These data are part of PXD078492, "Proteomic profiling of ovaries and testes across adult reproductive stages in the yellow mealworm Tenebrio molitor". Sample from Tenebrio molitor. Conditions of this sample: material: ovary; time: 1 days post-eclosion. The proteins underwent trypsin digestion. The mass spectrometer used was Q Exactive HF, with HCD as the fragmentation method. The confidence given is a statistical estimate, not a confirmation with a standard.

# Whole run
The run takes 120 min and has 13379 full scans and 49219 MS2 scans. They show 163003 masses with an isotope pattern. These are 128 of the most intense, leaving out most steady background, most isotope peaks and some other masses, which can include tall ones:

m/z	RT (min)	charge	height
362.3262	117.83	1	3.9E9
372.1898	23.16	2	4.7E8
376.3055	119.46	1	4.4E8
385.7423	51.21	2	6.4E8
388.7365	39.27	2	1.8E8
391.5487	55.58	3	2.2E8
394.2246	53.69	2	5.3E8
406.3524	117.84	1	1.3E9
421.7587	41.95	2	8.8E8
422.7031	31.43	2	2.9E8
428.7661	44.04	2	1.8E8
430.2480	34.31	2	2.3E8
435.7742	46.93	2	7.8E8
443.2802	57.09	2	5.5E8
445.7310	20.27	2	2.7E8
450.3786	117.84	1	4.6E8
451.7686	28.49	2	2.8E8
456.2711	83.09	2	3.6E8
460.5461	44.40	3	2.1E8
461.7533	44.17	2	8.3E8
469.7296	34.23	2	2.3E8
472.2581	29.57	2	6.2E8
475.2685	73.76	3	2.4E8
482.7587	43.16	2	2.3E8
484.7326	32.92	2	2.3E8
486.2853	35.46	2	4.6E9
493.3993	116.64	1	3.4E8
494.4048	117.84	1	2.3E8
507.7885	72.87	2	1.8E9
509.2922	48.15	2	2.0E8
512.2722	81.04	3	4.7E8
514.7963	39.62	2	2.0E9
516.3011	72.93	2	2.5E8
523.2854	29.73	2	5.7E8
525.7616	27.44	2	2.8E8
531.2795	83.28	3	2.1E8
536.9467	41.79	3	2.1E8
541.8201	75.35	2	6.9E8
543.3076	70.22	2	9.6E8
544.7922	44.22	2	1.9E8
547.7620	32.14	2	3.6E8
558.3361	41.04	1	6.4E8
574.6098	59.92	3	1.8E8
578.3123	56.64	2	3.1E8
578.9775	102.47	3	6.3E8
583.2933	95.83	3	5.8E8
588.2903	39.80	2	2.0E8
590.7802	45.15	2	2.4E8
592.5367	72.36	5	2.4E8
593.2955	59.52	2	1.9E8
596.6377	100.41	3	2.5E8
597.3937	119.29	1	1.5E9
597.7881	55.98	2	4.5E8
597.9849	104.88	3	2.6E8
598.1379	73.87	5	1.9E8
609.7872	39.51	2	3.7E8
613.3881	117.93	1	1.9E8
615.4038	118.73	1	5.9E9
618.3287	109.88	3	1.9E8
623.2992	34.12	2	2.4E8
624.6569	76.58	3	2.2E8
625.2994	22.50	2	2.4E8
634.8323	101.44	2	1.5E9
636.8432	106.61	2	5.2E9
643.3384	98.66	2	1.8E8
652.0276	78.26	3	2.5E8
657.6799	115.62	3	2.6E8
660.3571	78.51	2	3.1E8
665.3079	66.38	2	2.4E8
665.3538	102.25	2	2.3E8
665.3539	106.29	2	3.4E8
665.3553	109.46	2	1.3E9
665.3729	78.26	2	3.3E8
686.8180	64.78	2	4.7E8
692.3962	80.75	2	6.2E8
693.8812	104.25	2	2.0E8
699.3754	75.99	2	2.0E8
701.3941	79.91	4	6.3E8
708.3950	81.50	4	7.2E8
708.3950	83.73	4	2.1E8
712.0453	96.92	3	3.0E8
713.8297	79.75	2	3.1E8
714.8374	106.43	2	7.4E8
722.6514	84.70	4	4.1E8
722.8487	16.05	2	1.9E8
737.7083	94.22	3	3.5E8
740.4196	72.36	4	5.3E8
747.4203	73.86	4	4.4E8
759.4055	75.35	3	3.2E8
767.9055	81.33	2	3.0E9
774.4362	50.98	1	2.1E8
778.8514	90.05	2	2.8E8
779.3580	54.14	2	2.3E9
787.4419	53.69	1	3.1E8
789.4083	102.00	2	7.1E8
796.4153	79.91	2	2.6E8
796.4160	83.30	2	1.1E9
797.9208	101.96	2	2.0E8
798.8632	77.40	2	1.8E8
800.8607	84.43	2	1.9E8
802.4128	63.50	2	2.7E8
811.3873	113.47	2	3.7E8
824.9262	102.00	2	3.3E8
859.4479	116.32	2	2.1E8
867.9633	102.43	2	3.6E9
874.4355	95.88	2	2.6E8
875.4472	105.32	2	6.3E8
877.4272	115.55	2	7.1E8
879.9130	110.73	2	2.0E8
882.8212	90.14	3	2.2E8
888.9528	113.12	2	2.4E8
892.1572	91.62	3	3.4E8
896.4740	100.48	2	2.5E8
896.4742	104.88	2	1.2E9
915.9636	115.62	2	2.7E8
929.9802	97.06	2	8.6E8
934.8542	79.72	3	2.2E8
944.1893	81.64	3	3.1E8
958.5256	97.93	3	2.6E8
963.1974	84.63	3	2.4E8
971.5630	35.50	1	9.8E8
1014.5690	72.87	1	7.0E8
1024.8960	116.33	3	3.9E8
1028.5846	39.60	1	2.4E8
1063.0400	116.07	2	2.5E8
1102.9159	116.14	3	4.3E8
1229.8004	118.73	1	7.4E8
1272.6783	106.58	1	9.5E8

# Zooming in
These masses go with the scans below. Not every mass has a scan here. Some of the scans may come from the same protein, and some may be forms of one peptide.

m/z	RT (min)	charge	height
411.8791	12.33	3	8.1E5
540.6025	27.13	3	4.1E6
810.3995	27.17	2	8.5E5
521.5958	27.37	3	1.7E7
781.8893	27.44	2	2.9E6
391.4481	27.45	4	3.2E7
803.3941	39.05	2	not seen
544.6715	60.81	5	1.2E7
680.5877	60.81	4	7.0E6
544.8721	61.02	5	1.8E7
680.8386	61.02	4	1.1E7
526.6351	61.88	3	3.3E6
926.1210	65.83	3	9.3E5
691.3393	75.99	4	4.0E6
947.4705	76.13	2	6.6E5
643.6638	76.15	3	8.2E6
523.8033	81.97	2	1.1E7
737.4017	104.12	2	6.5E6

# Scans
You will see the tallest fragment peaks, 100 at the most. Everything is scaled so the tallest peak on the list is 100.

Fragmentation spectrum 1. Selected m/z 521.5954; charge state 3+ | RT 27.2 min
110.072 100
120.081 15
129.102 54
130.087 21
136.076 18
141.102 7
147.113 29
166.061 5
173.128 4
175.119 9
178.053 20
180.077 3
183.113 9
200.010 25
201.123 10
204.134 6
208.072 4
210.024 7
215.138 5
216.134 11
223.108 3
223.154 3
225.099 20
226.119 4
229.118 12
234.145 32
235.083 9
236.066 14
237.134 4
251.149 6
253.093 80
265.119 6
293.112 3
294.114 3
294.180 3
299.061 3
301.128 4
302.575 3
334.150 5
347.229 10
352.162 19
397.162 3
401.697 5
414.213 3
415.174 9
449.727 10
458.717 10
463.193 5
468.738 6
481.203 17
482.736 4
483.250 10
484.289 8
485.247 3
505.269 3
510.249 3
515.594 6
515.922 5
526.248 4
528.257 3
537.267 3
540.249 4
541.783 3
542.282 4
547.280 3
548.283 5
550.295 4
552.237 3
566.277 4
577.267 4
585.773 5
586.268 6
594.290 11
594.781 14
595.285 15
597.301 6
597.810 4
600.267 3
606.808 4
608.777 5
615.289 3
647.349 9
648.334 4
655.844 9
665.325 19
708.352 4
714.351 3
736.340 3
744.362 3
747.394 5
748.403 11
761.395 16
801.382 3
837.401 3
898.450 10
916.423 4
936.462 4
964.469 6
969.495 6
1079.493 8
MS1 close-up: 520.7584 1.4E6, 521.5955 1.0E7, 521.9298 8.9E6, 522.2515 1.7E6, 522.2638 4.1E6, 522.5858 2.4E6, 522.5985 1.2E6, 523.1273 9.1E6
Suggested sequence: DHVEIAHNYHLSK (0.99)
Peak labels: 110.07 -> imm H, 129.10 -> y(1)-H2O, 130.09 -> y(1)-NH3, 136.08 -> imm Y, 147.11 -> y(1), 173.13 -> int(LS-CO), 183.11 -> int(LS-H2O), 201.12 -> int(LS), 216.13 -> y(2)-H2O, 223.15 -> int(HL-CO), 225.10 -> a(2), 229.12 -> int(VE), 234.15 -> y(2), 235.08 -> b(2)-H2O, 237.13 -> int(HV), 251.15 -> int(HL), 253.09 -> b(2), 301.13 -> int(YH), 334.15 -> b(3)-H2O, 347.23 -> y(3), 352.16 -> b(3), 401.70 -> b(7)++, 414.21 -> int(YHL), 415.17 -> int(HNY), 449.73 -> y(7)++, 458.72 -> b(8)++, 463.19 -> b(4)-H2O, 481.20 -> b(4), 483.25 -> y(12)+++, 484.29 -> y(4), 485.25 -> y(8)++, 515.59 -> p-H2O+++, 515.92 -> p-NH3+++, 528.26 -> int(NYHL), 540.25 -> b(9)++, 541.78 -> y(9)++, 542.28 -> y(9)++ isotope, 594.29 -> b(5), 597.30 -> y(10)-H2O++, 600.27 -> b(10)-NH3++, 608.78 -> b(10)++, 647.35 -> y(5), 655.84 -> y(11)++, 665.33 -> b(6), 744.36 -> y(6)-NH3, 761.40 -> y(6), 898.45 -> y(7), 916.42 -> b(8), 969.50 -> y(8), 1079.49 -> b(9)

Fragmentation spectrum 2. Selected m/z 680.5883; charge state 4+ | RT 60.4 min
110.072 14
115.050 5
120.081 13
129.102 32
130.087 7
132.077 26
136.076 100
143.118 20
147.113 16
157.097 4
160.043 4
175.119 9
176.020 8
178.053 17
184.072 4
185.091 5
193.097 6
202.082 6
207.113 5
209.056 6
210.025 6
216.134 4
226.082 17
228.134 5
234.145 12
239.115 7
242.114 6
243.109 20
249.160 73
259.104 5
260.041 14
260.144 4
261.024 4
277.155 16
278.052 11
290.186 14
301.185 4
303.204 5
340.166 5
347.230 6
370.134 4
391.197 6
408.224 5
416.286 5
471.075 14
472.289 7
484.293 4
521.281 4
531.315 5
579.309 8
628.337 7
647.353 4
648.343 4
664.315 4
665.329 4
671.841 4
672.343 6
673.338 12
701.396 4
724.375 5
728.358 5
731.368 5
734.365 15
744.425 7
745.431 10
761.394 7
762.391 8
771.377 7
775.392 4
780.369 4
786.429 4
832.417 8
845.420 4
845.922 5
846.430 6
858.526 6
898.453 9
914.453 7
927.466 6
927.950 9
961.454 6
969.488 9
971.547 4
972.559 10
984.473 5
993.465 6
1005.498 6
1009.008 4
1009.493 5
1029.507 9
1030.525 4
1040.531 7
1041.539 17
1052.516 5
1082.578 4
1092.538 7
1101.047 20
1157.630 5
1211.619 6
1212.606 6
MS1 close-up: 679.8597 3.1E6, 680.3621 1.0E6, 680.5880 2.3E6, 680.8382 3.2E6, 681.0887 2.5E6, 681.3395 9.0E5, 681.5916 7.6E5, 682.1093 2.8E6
Against scan 1, the neutral mass is about 1156.56 Da heavier. The peaks in common include scan 1's y(1), y(2), y(3), y(4), y(5), y(6), y(7) and y(8).
Suggested sequence: YINQPSYYKDHVEIAHNYHLSK (0.99)
Peak labels: 110.07 -> imm H, 129.10 -> y(1)-H2O, 130.09 -> y(1)-NH3, 136.08 -> imm Y, 147.11 -> y(1), 216.13 -> y(2)-H2O, 234.15 -> y(2), 249.16 -> a(2), 277.16 -> b(2), 347.23 -> y(3), 391.20 -> b(3), 484.29 -> y(4), 647.35 -> y(5), 724.38 -> y(12)++, 734.37 -> y(18)+++, 761.39 -> y(6), 898.45 -> y(7), 927.47 -> y(15)++, 969.49 -> y(8), 1009.01 -> y(16)++, 1052.52 -> y(17)++, 1082.58 -> y(9), 1092.54 -> y(18)-NH3++, 1101.05 -> y(18)++, 1211.62 -> y(10)
Probable co-eluting peptide: SNGQNLNVDLGVK/2 at m/z 679.36, with 202.08 -> b(2), 259.10 -> b(3), 303.20 -> y(3), 416.29 -> y(4), 531.32 -> y(5), 744.43 -> y(7), 971.55 -> y(9)

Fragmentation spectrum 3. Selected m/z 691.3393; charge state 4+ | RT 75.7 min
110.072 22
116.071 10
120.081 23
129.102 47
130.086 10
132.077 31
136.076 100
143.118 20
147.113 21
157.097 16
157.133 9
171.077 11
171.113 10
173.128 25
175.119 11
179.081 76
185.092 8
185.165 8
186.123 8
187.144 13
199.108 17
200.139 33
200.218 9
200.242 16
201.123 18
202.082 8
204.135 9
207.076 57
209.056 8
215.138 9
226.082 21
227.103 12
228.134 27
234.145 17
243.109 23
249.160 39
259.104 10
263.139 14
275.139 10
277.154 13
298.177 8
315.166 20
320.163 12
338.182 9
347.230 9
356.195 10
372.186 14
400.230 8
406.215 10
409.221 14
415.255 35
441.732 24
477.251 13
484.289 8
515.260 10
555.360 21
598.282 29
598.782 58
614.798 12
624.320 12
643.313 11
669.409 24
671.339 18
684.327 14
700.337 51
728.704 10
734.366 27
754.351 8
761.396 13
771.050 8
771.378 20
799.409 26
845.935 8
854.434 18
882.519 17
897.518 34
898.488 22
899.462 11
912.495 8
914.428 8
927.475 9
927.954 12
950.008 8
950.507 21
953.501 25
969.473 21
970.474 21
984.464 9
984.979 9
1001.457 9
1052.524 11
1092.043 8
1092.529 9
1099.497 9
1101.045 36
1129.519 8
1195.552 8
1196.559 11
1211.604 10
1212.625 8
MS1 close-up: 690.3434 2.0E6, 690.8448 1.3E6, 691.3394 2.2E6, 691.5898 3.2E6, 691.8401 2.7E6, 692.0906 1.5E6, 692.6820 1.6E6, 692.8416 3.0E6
Relative to scan 2, the neutral mass is about 43.00 Da heavier. Shared peaks include that scan's y(4), y(6), y(8), y(10), y(15)++, y(17)++, y(18)++ and y(18)+++. Shifted by that mass: that scan's b(2) to 320.16.
Suggested sequence: (+43.01)-YINQPSYYKDHVEIAHNYHLSK (0.85) / none of these (0.15)
Peak labels: 110.07 -> imm H, 129.10 -> y(1)-H2O, 130.09 -> y(1)-NH3, 136.08 -> imm Y, 147.11 -> y(1), 179.08 -> a(1), 207.08 -> b(1), 234.15 -> y(2), 320.16 -> b(2), 338.18 -> int(HLS), 347.23 -> y(3), 356.20 -> int(INQ), 406.22 -> a(3), 484.29 -> y(4), 734.37 -> y(18)+++, 761.40 -> y(6), 845.94 -> y(14)++, 927.48 -> y(15)++, 969.47 -> y(8), 970.47 -> y(8) isotope, 1001.46 -> b(16)++, 1052.52 -> y(17)++, 1092.04 -> y(18)-H2O++, 1092.53 -> y(18)-NH3++, 1101.05 -> y(18)++, 1211.60 -> y(10)

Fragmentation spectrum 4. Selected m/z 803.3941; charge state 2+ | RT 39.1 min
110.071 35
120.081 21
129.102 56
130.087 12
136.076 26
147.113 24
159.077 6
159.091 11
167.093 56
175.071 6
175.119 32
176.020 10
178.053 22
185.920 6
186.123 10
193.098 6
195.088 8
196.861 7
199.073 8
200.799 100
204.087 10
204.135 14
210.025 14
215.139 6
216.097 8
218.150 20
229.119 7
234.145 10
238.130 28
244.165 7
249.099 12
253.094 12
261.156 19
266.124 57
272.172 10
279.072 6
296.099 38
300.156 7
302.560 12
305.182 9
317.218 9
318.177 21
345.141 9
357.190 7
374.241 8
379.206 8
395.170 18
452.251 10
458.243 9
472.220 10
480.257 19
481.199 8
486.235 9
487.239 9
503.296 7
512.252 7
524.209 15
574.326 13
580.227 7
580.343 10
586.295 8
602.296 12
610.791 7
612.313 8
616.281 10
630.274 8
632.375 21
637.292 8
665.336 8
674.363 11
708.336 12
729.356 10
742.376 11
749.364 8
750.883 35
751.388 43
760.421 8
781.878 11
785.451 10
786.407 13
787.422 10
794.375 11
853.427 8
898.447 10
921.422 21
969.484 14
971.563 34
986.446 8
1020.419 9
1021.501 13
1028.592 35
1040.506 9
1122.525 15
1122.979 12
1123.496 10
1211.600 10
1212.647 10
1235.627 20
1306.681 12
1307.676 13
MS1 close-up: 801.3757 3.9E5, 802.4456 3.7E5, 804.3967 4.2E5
Relative to scan 1, this peptide measures about 43.01 Da heavier. Shared peaks include scan 1's y(1), y(2), y(7) and y(8). Moved by the same mass: scan 1's b(2) to 296.10, b(3) to 395.17, b(4) to 524.21, b(5) to 637.29, b(6) to 708.34.
Suggested sequence: (+43.01)-DHVEIAHNYHLSK (0.55) / none of these (0.45)
Peak labels: 110.07 -> imm H, 129.10 -> y(1)-H2O, 130.09 -> y(1)-NH3, 136.08 -> imm Y, 147.11 -> y(1), 234.15 -> y(2), 296.10 -> b(2), 395.17 -> b(3), 524.21 -> b(4), 630.27 -> b(10)++, 637.29 -> b(5), 708.34 -> b(6), 794.38 -> p-H2O++, 898.45 -> y(7), 969.48 -> y(8), 1211.60 -> y(10)

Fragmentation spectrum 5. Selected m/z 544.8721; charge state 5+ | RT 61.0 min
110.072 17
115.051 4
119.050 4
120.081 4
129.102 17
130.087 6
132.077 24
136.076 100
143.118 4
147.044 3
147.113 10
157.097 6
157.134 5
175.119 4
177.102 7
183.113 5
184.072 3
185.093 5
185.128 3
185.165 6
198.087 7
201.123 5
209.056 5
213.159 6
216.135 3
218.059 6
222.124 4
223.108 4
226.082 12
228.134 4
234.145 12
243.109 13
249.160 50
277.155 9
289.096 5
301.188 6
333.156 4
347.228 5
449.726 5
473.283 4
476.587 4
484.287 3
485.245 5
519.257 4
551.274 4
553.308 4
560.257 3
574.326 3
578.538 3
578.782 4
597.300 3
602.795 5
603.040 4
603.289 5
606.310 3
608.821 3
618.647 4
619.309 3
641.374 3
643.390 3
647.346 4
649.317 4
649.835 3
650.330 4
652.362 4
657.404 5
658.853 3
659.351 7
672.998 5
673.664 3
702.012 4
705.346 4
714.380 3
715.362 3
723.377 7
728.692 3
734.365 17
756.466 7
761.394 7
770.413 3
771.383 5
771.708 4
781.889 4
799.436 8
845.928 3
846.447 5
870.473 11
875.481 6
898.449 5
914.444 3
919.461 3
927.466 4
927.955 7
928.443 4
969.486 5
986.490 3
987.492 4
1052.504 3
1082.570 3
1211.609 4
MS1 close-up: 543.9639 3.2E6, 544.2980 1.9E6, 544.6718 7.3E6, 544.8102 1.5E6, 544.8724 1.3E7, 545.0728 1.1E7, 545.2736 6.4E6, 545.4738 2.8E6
Suggested sequence: YINQPSYYKDHVEIAHNYHLSK isolated at M+1 (0.99)
Peak labels: 110.07 -> imm H, 129.10 -> y(1)-H2O, 130.09 -> y(1)-NH3, 136.08 -> imm Y, 147.11 -> y(1), 157.10 -> int(PS-CO), 157.13 -> int(IA-CO), 183.11 -> int(LS-H2O), 185.09 -> int(PS), 185.13 -> int(IA), 201.12 -> int(LS), 216.14 -> y(2)-H2O, 228.13 -> int(IN), 234.15 -> y(2), 243.11 -> int(NQ), 249.16 -> a(2), 277.16 -> b(2), 347.23 -> y(3), 449.73 -> y(7)++, 484.29 -> y(4), 485.25 -> y(8)++, 519.26 -> b(4), 597.30 -> y(10)-H2O++, 606.31 -> y(10)++, 618.65 -> y(15)+++, 647.35 -> y(5), 673.00 -> y(16)+++, 702.01 -> y(17)+++, 715.36 -> y(12)-H2O++, 734.37 -> y(18)+++, 761.39 -> y(6), 781.89 -> y(13)++, 845.93 -> y(14)++, 898.45 -> y(7), 927.47 -> y(15)++, 969.49 -> y(8), 1052.50 -> y(17)++, 1082.57 -> y(9), 1211.61 -> y(10)

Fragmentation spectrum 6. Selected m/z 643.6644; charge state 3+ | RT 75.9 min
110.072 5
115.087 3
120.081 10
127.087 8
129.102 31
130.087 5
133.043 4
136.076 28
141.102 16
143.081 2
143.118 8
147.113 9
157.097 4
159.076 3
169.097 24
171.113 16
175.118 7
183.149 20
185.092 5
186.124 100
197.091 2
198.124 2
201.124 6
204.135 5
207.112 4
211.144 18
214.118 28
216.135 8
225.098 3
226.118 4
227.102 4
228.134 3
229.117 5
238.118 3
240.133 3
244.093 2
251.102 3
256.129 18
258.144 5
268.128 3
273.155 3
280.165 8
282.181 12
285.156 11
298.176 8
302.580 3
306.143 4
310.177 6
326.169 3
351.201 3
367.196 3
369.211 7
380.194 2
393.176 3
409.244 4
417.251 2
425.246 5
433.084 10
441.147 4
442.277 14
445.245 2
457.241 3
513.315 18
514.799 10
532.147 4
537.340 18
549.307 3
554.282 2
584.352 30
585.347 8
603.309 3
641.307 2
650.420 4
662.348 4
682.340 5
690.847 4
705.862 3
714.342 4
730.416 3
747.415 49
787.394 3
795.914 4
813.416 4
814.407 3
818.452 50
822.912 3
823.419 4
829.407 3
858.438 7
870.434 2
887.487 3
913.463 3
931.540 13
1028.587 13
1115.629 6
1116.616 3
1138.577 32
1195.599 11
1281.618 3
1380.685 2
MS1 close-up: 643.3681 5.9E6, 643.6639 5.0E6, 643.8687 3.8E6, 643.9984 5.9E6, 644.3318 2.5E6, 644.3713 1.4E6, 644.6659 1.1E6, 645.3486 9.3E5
Suggested sequence: NVAAYSKPE(+57.02)VVEQFYK (0.55) / NVAAYSK(+57.02)PEVVEQFYK (0.15) / none of these (0.30)
The fragments leave the site open.
Peak labels (top candidate): 120.08 -> imm F, 129.10 -> y(1)-H2O, 130.09 -> y(1)-NH3, 136.08 -> imm Y, 147.11 -> y(1), 186.12 -> a(2), 197.09 -> b(2)-NH3, 214.12 -> b(2), 268.13 -> b(3)-NH3, 285.16 -> b(3), 306.14 -> int(AAY), 310.18 -> y(2), 393.18 -> int(AAYS), 457.24 -> y(3), 662.35 -> y(10)++, 705.86 -> y(11)++, 714.34 -> y(5), 787.39 -> y(12)++, 813.42 -> y(6), 814.41 -> b(8)-NH3, 822.91 -> y(13)++, 823.42 -> y(13)++ isotope, 858.44 -> y(14)++, 1195.60 -> y(9)

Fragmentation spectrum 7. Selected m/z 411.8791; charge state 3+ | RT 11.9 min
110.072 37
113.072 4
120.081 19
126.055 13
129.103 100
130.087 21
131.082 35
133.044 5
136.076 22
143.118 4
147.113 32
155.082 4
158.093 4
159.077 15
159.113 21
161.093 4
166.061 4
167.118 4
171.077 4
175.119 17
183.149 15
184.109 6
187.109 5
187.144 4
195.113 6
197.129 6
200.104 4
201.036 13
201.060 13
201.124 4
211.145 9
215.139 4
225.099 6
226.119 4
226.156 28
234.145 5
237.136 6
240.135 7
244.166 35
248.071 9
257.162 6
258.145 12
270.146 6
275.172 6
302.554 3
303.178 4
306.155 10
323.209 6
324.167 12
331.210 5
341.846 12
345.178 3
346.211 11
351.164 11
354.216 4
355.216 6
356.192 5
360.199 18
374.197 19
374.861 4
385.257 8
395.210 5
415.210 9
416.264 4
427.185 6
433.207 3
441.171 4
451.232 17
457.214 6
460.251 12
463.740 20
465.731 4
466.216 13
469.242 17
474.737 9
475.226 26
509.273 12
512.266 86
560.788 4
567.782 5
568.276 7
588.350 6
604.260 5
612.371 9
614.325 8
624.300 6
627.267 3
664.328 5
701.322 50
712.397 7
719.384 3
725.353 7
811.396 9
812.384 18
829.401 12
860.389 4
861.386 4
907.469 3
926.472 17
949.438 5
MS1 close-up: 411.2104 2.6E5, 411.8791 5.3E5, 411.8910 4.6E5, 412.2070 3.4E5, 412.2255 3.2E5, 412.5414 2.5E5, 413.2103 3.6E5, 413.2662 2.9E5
Suggested sequence: VSVHSTNYAQK (0.99)
Peak labels: 110.07 -> imm H, 129.10 -> y(1)-H2O, 130.09 -> y(1)-NH3, 136.08 -> imm Y, 147.11 -> y(1), 159.11 -> a(2), 187.11 -> b(2), 257.16 -> y(2)-H2O, 258.15 -> y(2)-NH3, 275.17 -> y(2), 346.21 -> y(3), 465.73 -> y(8)-H2O++, 466.22 -> y(8)-NH3++, 474.74 -> y(8)++, 509.27 -> y(4), 567.78 -> y(10)++, 725.35 -> b(7), 811.40 -> y(7)

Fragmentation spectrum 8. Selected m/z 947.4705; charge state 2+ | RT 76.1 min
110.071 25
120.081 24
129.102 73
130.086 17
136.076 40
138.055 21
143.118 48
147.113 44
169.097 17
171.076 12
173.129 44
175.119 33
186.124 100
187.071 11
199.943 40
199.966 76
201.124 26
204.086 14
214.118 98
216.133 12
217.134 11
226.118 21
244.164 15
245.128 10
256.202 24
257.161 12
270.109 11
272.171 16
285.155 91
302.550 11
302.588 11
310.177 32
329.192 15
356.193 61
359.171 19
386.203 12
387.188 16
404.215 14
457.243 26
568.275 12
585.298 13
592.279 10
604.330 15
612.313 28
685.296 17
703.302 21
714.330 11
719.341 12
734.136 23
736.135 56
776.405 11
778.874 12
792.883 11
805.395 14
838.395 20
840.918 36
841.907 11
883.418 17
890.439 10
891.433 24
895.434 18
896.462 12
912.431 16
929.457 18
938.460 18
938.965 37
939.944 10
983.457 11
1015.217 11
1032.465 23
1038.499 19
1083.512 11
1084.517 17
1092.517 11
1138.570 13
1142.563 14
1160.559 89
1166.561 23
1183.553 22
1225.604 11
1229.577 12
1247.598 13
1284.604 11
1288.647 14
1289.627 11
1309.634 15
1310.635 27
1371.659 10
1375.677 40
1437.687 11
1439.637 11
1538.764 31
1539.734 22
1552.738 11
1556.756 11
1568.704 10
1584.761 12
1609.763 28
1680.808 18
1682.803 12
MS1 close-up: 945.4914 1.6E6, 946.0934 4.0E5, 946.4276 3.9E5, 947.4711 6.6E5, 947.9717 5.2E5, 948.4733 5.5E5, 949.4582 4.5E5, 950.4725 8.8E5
Suggested sequence: NVAAYSKPEVVEQFYK, carrying a sodium ion in place of a proton (+21.982 Da) at an undetermined site (0.90)
Peak labels: 120.08 -> imm F, 129.10 -> y(1)-H2O, 130.09 -> y(1)-NH3, 136.08 -> imm Y, 147.11 -> y(1), 186.12 -> a(2), 214.12 -> b(2), 216.13 -> int(SK), 257.16 -> a(3), 285.16 -> b(3), 310.18 -> y(2), 356.19 -> b(4), 457.24 -> y(3), 568.28 -> y(4)-NH3, 585.30 -> y(4), 719.34 -> b(13)++, 792.88 -> b(14)++, 805.40 -> y(13)++, 840.92 -> y(14)++, 890.44 -> y(15)++, 938.46 -> p-H2O++, 938.97 -> p-NH3++, 1142.56 -> y(9)-H2O, 1160.56 -> y(9), 1288.65 -> y(10), 1309.63 -> b(12), 1375.68 -> y(11), 1437.69 -> b(13), 1538.76 -> y(12), 1556.76 -> a(14), 1584.76 -> b(14), 1609.76 -> y(13), 1680.81 -> y(14)

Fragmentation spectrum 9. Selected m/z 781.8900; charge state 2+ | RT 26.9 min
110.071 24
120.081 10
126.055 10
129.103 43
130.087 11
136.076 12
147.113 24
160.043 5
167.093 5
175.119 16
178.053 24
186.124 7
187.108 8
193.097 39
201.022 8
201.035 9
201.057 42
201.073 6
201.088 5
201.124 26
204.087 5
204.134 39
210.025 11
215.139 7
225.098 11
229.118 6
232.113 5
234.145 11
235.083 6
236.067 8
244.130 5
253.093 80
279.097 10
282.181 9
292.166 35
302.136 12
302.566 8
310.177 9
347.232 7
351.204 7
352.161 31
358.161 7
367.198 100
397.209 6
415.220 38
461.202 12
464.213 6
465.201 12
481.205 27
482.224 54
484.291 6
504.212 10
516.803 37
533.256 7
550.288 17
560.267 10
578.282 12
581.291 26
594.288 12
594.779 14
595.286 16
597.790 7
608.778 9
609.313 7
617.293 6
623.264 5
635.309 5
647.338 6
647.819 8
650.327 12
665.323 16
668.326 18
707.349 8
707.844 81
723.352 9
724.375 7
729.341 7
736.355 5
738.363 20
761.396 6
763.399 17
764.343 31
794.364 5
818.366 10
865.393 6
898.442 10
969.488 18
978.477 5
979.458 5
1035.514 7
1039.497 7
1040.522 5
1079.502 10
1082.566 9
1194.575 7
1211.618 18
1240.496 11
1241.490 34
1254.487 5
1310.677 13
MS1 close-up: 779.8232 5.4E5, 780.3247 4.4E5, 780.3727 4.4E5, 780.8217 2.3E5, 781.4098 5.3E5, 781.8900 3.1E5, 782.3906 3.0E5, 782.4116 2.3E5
The same neutral mass as scan 1, at another charge and at about the same time. Shared peaks include that scan's b(10)++, y(1), y(2), y(3), y(4), y(6), y(7) and y(8).
Suggested sequence: DHVEIAHNYHLSK (0.99)
Peak labels: 110.07 -> imm H, 129.10 -> y(1)-H2O, 130.09 -> y(1)-NH3, 136.08 -> imm Y, 147.11 -> y(1), 225.10 -> a(2), 234.15 -> y(2), 235.08 -> b(2)-H2O, 253.09 -> b(2), 347.23 -> y(3), 352.16 -> b(3), 481.21 -> b(4), 484.29 -> y(4), 594.29 -> b(5), 597.79 -> y(10)-NH3++, 608.78 -> b(10)++, 665.32 -> b(6), 724.38 -> y(12)++, 761.40 -> y(6), 898.44 -> y(7), 969.49 -> y(8), 1079.50 -> b(9), 1082.57 -> y(9), 1194.58 -> y(10)-NH3, 1211.62 -> y(10), 1310.68 -> y(11)

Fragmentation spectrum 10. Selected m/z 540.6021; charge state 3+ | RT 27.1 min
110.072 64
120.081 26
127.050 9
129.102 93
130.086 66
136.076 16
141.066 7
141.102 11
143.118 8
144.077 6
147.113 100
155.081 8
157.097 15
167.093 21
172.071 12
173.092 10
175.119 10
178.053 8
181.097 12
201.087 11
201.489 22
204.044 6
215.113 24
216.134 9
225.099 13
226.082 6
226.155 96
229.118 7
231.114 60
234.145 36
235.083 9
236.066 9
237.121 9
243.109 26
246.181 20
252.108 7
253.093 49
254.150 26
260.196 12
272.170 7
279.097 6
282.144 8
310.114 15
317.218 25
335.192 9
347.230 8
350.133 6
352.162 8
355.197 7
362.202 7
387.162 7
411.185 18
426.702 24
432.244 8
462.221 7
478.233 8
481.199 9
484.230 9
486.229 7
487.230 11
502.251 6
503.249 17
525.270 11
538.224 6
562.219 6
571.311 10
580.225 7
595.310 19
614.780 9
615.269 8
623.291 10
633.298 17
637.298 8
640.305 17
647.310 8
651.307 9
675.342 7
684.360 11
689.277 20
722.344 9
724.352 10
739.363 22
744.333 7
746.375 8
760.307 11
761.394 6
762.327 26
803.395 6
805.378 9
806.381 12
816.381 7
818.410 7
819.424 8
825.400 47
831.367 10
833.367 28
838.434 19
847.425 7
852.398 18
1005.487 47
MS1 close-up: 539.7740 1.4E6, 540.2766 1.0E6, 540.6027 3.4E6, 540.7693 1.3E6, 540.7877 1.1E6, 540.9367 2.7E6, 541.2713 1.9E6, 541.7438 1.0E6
Suggested sequence: no peptide assigned

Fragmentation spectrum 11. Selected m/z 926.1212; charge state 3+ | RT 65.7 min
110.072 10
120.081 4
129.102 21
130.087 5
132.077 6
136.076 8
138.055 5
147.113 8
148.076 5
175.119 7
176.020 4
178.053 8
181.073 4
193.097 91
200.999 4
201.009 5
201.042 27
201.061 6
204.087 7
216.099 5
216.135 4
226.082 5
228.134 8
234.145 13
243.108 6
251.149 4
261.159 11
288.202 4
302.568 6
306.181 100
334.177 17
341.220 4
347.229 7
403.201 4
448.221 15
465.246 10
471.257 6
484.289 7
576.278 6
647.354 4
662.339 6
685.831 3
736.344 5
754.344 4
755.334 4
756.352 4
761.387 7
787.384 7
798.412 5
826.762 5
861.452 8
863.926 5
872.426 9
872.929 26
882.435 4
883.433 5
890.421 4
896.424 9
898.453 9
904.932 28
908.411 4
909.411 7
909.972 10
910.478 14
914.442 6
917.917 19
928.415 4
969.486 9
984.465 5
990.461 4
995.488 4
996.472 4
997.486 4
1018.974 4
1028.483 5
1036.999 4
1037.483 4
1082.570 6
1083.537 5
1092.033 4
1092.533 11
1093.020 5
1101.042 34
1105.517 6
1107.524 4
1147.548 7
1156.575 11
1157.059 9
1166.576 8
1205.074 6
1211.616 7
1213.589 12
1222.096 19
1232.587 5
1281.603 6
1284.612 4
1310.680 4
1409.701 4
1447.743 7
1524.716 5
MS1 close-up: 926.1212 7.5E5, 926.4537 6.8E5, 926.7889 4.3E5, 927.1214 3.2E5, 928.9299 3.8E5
Relative to scan 2, this peptide measures about 57.02 Da heavier. Recurring here: that scan's y(4), y(5), y(6), y(7), y(8), y(9), y(10) and y(18)++. Moved by the same mass: that scan's b(2) to 334.18, b(3) to 448.22.
Suggested sequence: (+57.02)-YINQPSYYKDHVEIAHNYHLSK (0.70) / none of these (0.30)
Peak labels: 110.07 -> imm H, 129.10 -> y(1)-H2O, 130.09 -> y(1)-NH3, 136.08 -> imm Y, 147.11 -> y(1), 193.10 -> a(1), 216.14 -> y(2)-H2O, 228.13 -> int(IN), 234.15 -> y(2), 243.11 -> int(NQ), 251.15 -> int(HL), 306.18 -> a(2), 334.18 -> b(2), 347.23 -> y(3), 448.22 -> b(3), 484.29 -> y(4), 576.28 -> b(4), 647.35 -> y(5), 754.34 -> int(PSYYKD), 761.39 -> y(6), 898.45 -> y(7), 969.49 -> y(8), 1082.57 -> y(9), 1092.03 -> y(18)-H2O++, 1092.53 -> y(18)-NH3++, 1101.04 -> y(18)++, 1211.62 -> y(10), 1213.59 -> y(20)-NH3++, 1222.10 -> y(20)++, 1310.68 -> y(11), 1447.74 -> y(12)

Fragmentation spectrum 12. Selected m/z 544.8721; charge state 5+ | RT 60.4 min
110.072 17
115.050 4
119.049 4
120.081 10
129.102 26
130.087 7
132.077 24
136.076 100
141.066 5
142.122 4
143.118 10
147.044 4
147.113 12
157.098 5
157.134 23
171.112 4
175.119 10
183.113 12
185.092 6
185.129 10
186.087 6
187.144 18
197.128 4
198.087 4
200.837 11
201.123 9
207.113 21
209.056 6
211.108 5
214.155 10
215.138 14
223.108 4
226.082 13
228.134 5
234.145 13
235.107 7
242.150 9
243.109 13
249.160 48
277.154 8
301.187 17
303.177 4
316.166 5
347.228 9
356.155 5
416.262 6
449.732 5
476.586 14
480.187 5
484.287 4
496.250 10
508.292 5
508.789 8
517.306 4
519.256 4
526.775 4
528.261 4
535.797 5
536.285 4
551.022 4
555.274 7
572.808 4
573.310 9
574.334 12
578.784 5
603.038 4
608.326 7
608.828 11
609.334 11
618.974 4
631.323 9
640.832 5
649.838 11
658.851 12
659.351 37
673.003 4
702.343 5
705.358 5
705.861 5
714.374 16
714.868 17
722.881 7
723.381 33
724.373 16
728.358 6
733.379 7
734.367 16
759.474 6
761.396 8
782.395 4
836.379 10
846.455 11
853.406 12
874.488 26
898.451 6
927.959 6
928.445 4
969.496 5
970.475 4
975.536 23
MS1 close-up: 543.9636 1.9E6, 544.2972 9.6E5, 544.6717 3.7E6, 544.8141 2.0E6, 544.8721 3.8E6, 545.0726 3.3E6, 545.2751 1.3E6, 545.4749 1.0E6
Suggested sequence: YINQPSYYKDHVEIAHNYHLSK isolated at M+1 (0.98)
Peak labels: 110.07 -> imm H, 129.10 -> y(1)-H2O, 130.09 -> y(1)-NH3, 136.08 -> imm Y, 147.11 -> y(1), 234.15 -> y(2), 249.16 -> a(2), 277.15 -> b(2), 347.23 -> y(3), 449.73 -> y(7)++, 484.29 -> y(4), 519.26 -> b(4), 528.26 -> int(NYHL), 673.00 -> y(16)+++, 724.37 -> y(12)++, 734.37 -> y(18)+++, 761.40 -> y(6), 898.45 -> y(7), 969.50 -> y(8)

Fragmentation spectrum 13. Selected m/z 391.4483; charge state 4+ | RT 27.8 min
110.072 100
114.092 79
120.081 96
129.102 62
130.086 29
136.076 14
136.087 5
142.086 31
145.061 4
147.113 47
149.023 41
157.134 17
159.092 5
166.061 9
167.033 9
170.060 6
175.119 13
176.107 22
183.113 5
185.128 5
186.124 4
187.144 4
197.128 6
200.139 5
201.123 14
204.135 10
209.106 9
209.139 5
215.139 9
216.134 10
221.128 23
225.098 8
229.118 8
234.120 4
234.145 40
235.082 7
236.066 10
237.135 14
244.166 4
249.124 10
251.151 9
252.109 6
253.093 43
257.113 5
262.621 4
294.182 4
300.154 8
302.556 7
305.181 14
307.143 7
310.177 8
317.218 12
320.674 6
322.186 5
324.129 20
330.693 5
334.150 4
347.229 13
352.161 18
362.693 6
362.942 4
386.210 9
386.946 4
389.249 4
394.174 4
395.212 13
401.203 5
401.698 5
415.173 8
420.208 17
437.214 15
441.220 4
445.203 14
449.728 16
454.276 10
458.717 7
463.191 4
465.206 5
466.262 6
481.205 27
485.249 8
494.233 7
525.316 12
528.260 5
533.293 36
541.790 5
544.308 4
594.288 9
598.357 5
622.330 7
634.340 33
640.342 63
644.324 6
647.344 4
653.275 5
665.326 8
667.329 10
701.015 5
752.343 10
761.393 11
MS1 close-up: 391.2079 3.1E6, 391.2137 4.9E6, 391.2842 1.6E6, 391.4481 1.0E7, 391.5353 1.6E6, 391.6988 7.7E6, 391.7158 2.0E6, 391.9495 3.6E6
The same neutral mass as scan 1, at another charge. The peaks in common include that scan's b(8)++, y(1), y(2), y(3), y(6), y(7)++, y(8)++ and y(9)++.
Suggested sequence: DHVEIAHNYHLSK (0.99)
Peak labels: 110.07 -> imm H, 129.10 -> y(1)-H2O, 130.09 -> y(1)-NH3, 136.08 -> imm Y, 147.11 -> y(1), 216.13 -> y(2)-H2O, 225.10 -> a(2), 234.15 -> y(2), 235.08 -> b(2)-H2O, 253.09 -> b(2), 300.15 -> y(7)+++, 322.19 -> int(IAH), 334.15 -> b(3)-H2O, 347.23 -> y(3), 352.16 -> b(3), 362.69 -> y(12)++++, 362.94 -> y(12)++++ isotope, 386.95 -> p-H2O++++, 401.70 -> b(7)++, 415.17 -> int(HNY), 441.22 -> y(7)-NH3++, 449.73 -> y(7)++, 458.72 -> b(8)++, 463.19 -> b(4)-H2O, 481.21 -> b(4), 485.25 -> y(8)++, 528.26 -> int(NYHL), 541.79 -> y(9)++, 594.29 -> b(5), 665.33 -> b(6), 761.39 -> y(6)

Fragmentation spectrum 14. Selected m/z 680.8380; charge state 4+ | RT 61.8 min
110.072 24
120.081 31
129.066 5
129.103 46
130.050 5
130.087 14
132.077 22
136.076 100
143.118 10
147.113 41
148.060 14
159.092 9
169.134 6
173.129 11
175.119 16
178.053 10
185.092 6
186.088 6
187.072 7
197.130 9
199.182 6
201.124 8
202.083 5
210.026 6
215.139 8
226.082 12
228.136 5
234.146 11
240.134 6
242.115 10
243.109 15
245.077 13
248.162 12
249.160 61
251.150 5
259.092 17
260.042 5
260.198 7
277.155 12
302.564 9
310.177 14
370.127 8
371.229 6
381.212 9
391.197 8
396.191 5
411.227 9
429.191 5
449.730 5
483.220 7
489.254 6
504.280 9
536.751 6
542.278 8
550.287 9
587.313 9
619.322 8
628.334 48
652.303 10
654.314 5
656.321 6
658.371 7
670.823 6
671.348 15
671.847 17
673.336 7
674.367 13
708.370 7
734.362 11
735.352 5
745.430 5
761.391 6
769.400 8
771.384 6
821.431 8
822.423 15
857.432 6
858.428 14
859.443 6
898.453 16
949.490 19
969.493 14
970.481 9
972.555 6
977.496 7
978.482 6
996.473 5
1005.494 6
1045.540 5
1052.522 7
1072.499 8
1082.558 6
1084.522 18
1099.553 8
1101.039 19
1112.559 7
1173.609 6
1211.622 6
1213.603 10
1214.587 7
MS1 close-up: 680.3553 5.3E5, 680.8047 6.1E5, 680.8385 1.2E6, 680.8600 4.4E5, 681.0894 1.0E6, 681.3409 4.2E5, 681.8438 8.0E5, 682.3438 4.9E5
Suggested sequence: YINQPSYYKDHVEIAHNYHLSK isolated at M+1 (0.99)
Peak labels: 110.07 -> imm H, 129.10 -> y(1)-H2O, 130.09 -> y(1)-NH3, 136.08 -> imm Y, 147.11 -> y(1), 234.15 -> y(2), 249.16 -> a(2), 277.16 -> b(2), 391.20 -> b(3), 449.73 -> y(7)++, 734.36 -> y(18)+++, 761.39 -> y(6), 858.43 -> b(21)+++, 898.45 -> y(7), 969.49 -> y(8), 1052.52 -> y(17)++, 1082.56 -> y(9), 1101.04 -> y(18)++, 1211.62 -> y(10)

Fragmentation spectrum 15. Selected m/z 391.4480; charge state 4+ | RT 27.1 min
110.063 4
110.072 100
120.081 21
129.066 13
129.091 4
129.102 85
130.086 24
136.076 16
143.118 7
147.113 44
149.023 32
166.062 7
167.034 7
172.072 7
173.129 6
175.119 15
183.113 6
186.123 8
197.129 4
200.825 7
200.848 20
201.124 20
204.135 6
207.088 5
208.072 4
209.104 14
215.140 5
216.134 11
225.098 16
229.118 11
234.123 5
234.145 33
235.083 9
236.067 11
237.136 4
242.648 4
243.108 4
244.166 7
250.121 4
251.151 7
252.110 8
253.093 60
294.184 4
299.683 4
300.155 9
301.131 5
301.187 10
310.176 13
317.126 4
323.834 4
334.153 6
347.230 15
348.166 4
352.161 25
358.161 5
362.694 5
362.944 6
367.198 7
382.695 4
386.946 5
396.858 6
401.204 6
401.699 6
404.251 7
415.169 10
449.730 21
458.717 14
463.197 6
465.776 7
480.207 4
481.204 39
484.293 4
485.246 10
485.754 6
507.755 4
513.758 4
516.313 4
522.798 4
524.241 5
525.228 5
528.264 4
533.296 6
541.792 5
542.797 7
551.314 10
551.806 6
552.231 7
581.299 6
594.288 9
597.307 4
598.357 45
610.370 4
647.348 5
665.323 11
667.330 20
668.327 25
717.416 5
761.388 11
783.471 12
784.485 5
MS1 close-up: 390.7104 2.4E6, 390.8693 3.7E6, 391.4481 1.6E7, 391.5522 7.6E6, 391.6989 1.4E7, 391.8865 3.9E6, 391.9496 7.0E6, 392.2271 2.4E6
Same precursor as scan 13. The peaks in common include that scan's y(2), y(3), y(6), y(7)++, y(7)+++, y(8)++, y(9)++ and y(12)++++.
Suggested sequence: DHVEIAHNYHLSK (0.99)
Peak labels: 110.07 -> imm H, 129.10 -> y(1)-H2O, 130.09 -> y(1)-NH3, 136.08 -> imm Y, 147.11 -> y(1), 173.13 -> int(LS-CO), 183.11 -> int(LS-H2O), 201.12 -> int(LS), 209.10 -> int(AH), 216.13 -> y(2)-H2O, 225.10 -> a(2), 229.12 -> int(VE), 234.15 -> y(2), 235.08 -> b(2)-H2O, 237.14 -> int(HV), 242.65 -> y(4)++, 251.15 -> int(HL), 252.11 -> int(HN), 253.09 -> b(2), 300.16 -> y(7)+++, 301.13 -> int(YH), 323.83 -> y(8)+++, 334.15 -> b(3)-H2O, 347.23 -> y(3), 352.16 -> b(3), 362.69 -> y(12)++++, 362.94 -> y(12)++++ isotope, 386.95 -> p-H2O++++, 401.70 -> b(7)++, 415.17 -> int(HNY), 449.73 -> y(7)++, 458.72 -> b(8)++, 463.20 -> b(4)-H2O, 481.20 -> b(4), 484.29 -> y(4), 485.25 -> y(8)++, 541.79 -> y(9)++, 552.23 -> int(HNYH), 594.29 -> b(5), 597.31 -> y(10)-H2O++, 647.35 -> y(5), 665.32 -> b(6), 761.39 -> y(6)
Probable co-eluting peptide: AGNFGKPSIGPK/3 at m/z 391.55, with 129.07 -> b(2), 243.11 -> b(3), 244.17 -> y(2), 301.19 -> y(3), 598.36 -> y(6), 783.47 -> y(8)

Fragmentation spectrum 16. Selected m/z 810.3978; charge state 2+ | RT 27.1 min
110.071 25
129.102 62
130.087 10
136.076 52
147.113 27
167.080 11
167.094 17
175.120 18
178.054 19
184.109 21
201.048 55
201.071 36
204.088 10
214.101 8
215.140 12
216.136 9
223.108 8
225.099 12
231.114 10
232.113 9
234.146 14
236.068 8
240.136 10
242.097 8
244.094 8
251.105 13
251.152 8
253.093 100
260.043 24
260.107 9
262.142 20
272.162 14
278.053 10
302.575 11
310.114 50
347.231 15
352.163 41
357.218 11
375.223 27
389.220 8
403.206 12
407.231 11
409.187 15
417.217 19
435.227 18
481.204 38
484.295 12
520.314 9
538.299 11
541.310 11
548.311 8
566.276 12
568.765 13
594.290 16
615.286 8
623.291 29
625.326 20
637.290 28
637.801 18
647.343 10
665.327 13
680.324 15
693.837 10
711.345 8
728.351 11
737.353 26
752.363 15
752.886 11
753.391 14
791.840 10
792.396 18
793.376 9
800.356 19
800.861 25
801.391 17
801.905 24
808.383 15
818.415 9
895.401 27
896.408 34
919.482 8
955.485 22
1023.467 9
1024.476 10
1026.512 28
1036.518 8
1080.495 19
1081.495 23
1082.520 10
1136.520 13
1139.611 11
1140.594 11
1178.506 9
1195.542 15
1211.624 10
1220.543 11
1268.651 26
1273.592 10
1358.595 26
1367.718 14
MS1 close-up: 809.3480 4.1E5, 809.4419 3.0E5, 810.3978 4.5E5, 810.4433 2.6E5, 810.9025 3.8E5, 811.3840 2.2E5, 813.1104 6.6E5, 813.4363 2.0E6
Suggested sequence: DHVEIAH(+57.02)NYHLSK (0.30) / DHVEIAHNYH(+57.02)LSK (0.15) / none of these (0.55)
The fragments leave the site open.
Peak labels (top candidate): 110.07 -> imm H, 129.10 -> y(1)-H2O, 130.09 -> y(1)-NH3, 136.08 -> imm Y, 147.11 -> y(1), 216.14 -> y(2)-H2O, 225.10 -> a(2), 234.15 -> y(2), 253.09 -> b(2), 347.23 -> y(3), 352.16 -> b(3), 481.20 -> b(4), 484.30 -> y(4), 568.77 -> b(9)++, 594.29 -> b(5), 637.29 -> b(10)++, 647.34 -> y(5), 665.33 -> b(6), 693.84 -> b(11)++, 728.35 -> b(12)-H2O++, 737.35 -> b(12)++, 752.89 -> y(12)++, 753.39 -> y(12)++ isotope, 801.39 -> p-H2O++, 801.91 -> p-NH3++, 955.49 -> y(7), 1026.51 -> y(8), 1136.52 -> b(9), 1139.61 -> y(9), 1268.65 -> y(10), 1273.59 -> b(10), 1367.72 -> y(11)

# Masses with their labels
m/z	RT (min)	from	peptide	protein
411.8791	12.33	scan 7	VSVHSTNYAQK	Hexamerin 2 (Q95PI7)
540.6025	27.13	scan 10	no label	-
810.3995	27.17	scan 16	DHVEIAH(+57.02)NYHLSK (only a guess)	Hexamerin 2 (Q95PI7), if the peptide is right
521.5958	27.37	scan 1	DHVEIAHNYHLSK	Hexamerin 2 (Q95PI7)
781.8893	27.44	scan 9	DHVEIAHNYHLSK	Hexamerin 2 (Q95PI7)
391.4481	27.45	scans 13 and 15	DHVEIAHNYHLSK	Hexamerin 2 (Q95PI7)
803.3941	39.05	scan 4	(+43.01)-DHVEIAHNYHLSK (uncertain)	Hexamerin 2 (Q95PI7), if the peptide is right
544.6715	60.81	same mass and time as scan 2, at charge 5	YINQPSYYKDHVEIAHNYHLSK	Hexamerin 2 (Q95PI7)
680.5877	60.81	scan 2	YINQPSYYKDHVEIAHNYHLSK	Hexamerin 2 (Q95PI7)
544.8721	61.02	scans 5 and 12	YINQPSYYKDHVEIAHNYHLSK isolated at M+1	Hexamerin 2 (Q95PI7)
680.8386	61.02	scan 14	YINQPSYYKDHVEIAHNYHLSK isolated at M+1	Hexamerin 2 (Q95PI7)
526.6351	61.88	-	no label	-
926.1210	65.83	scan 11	(+57.02)-YINQPSYYKDHVEIAHNYHLSK (uncertain)	Hexamerin 2 (Q95PI7), if the peptide is right
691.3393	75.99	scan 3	(+43.01)-YINQPSYYKDHVEIAHNYHLSK	Hexamerin 2 (Q95PI7)
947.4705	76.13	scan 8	NVAAYSKPEVVEQFYK plus a sodium ion in place of a proton (+21.982 Da), site not determined	Hexamerin 2 (Q95PI7)
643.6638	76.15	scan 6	NVAAYSKPE(+57.02)VVEQFYK (uncertain)	Hexamerin 2 (Q95PI7), if the peptide is right
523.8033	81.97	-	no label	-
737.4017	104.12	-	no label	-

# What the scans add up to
- Scans 1, 2, 3, 5, 7, 8, 9, 12, 13, 14 and 15: 4 peptides of Hexamerin 2 (Q95PI7). These scans cover residues 18-28 and 38-75 of its 702 residues. Scans 4, 6, 11 and 16 may belong here too.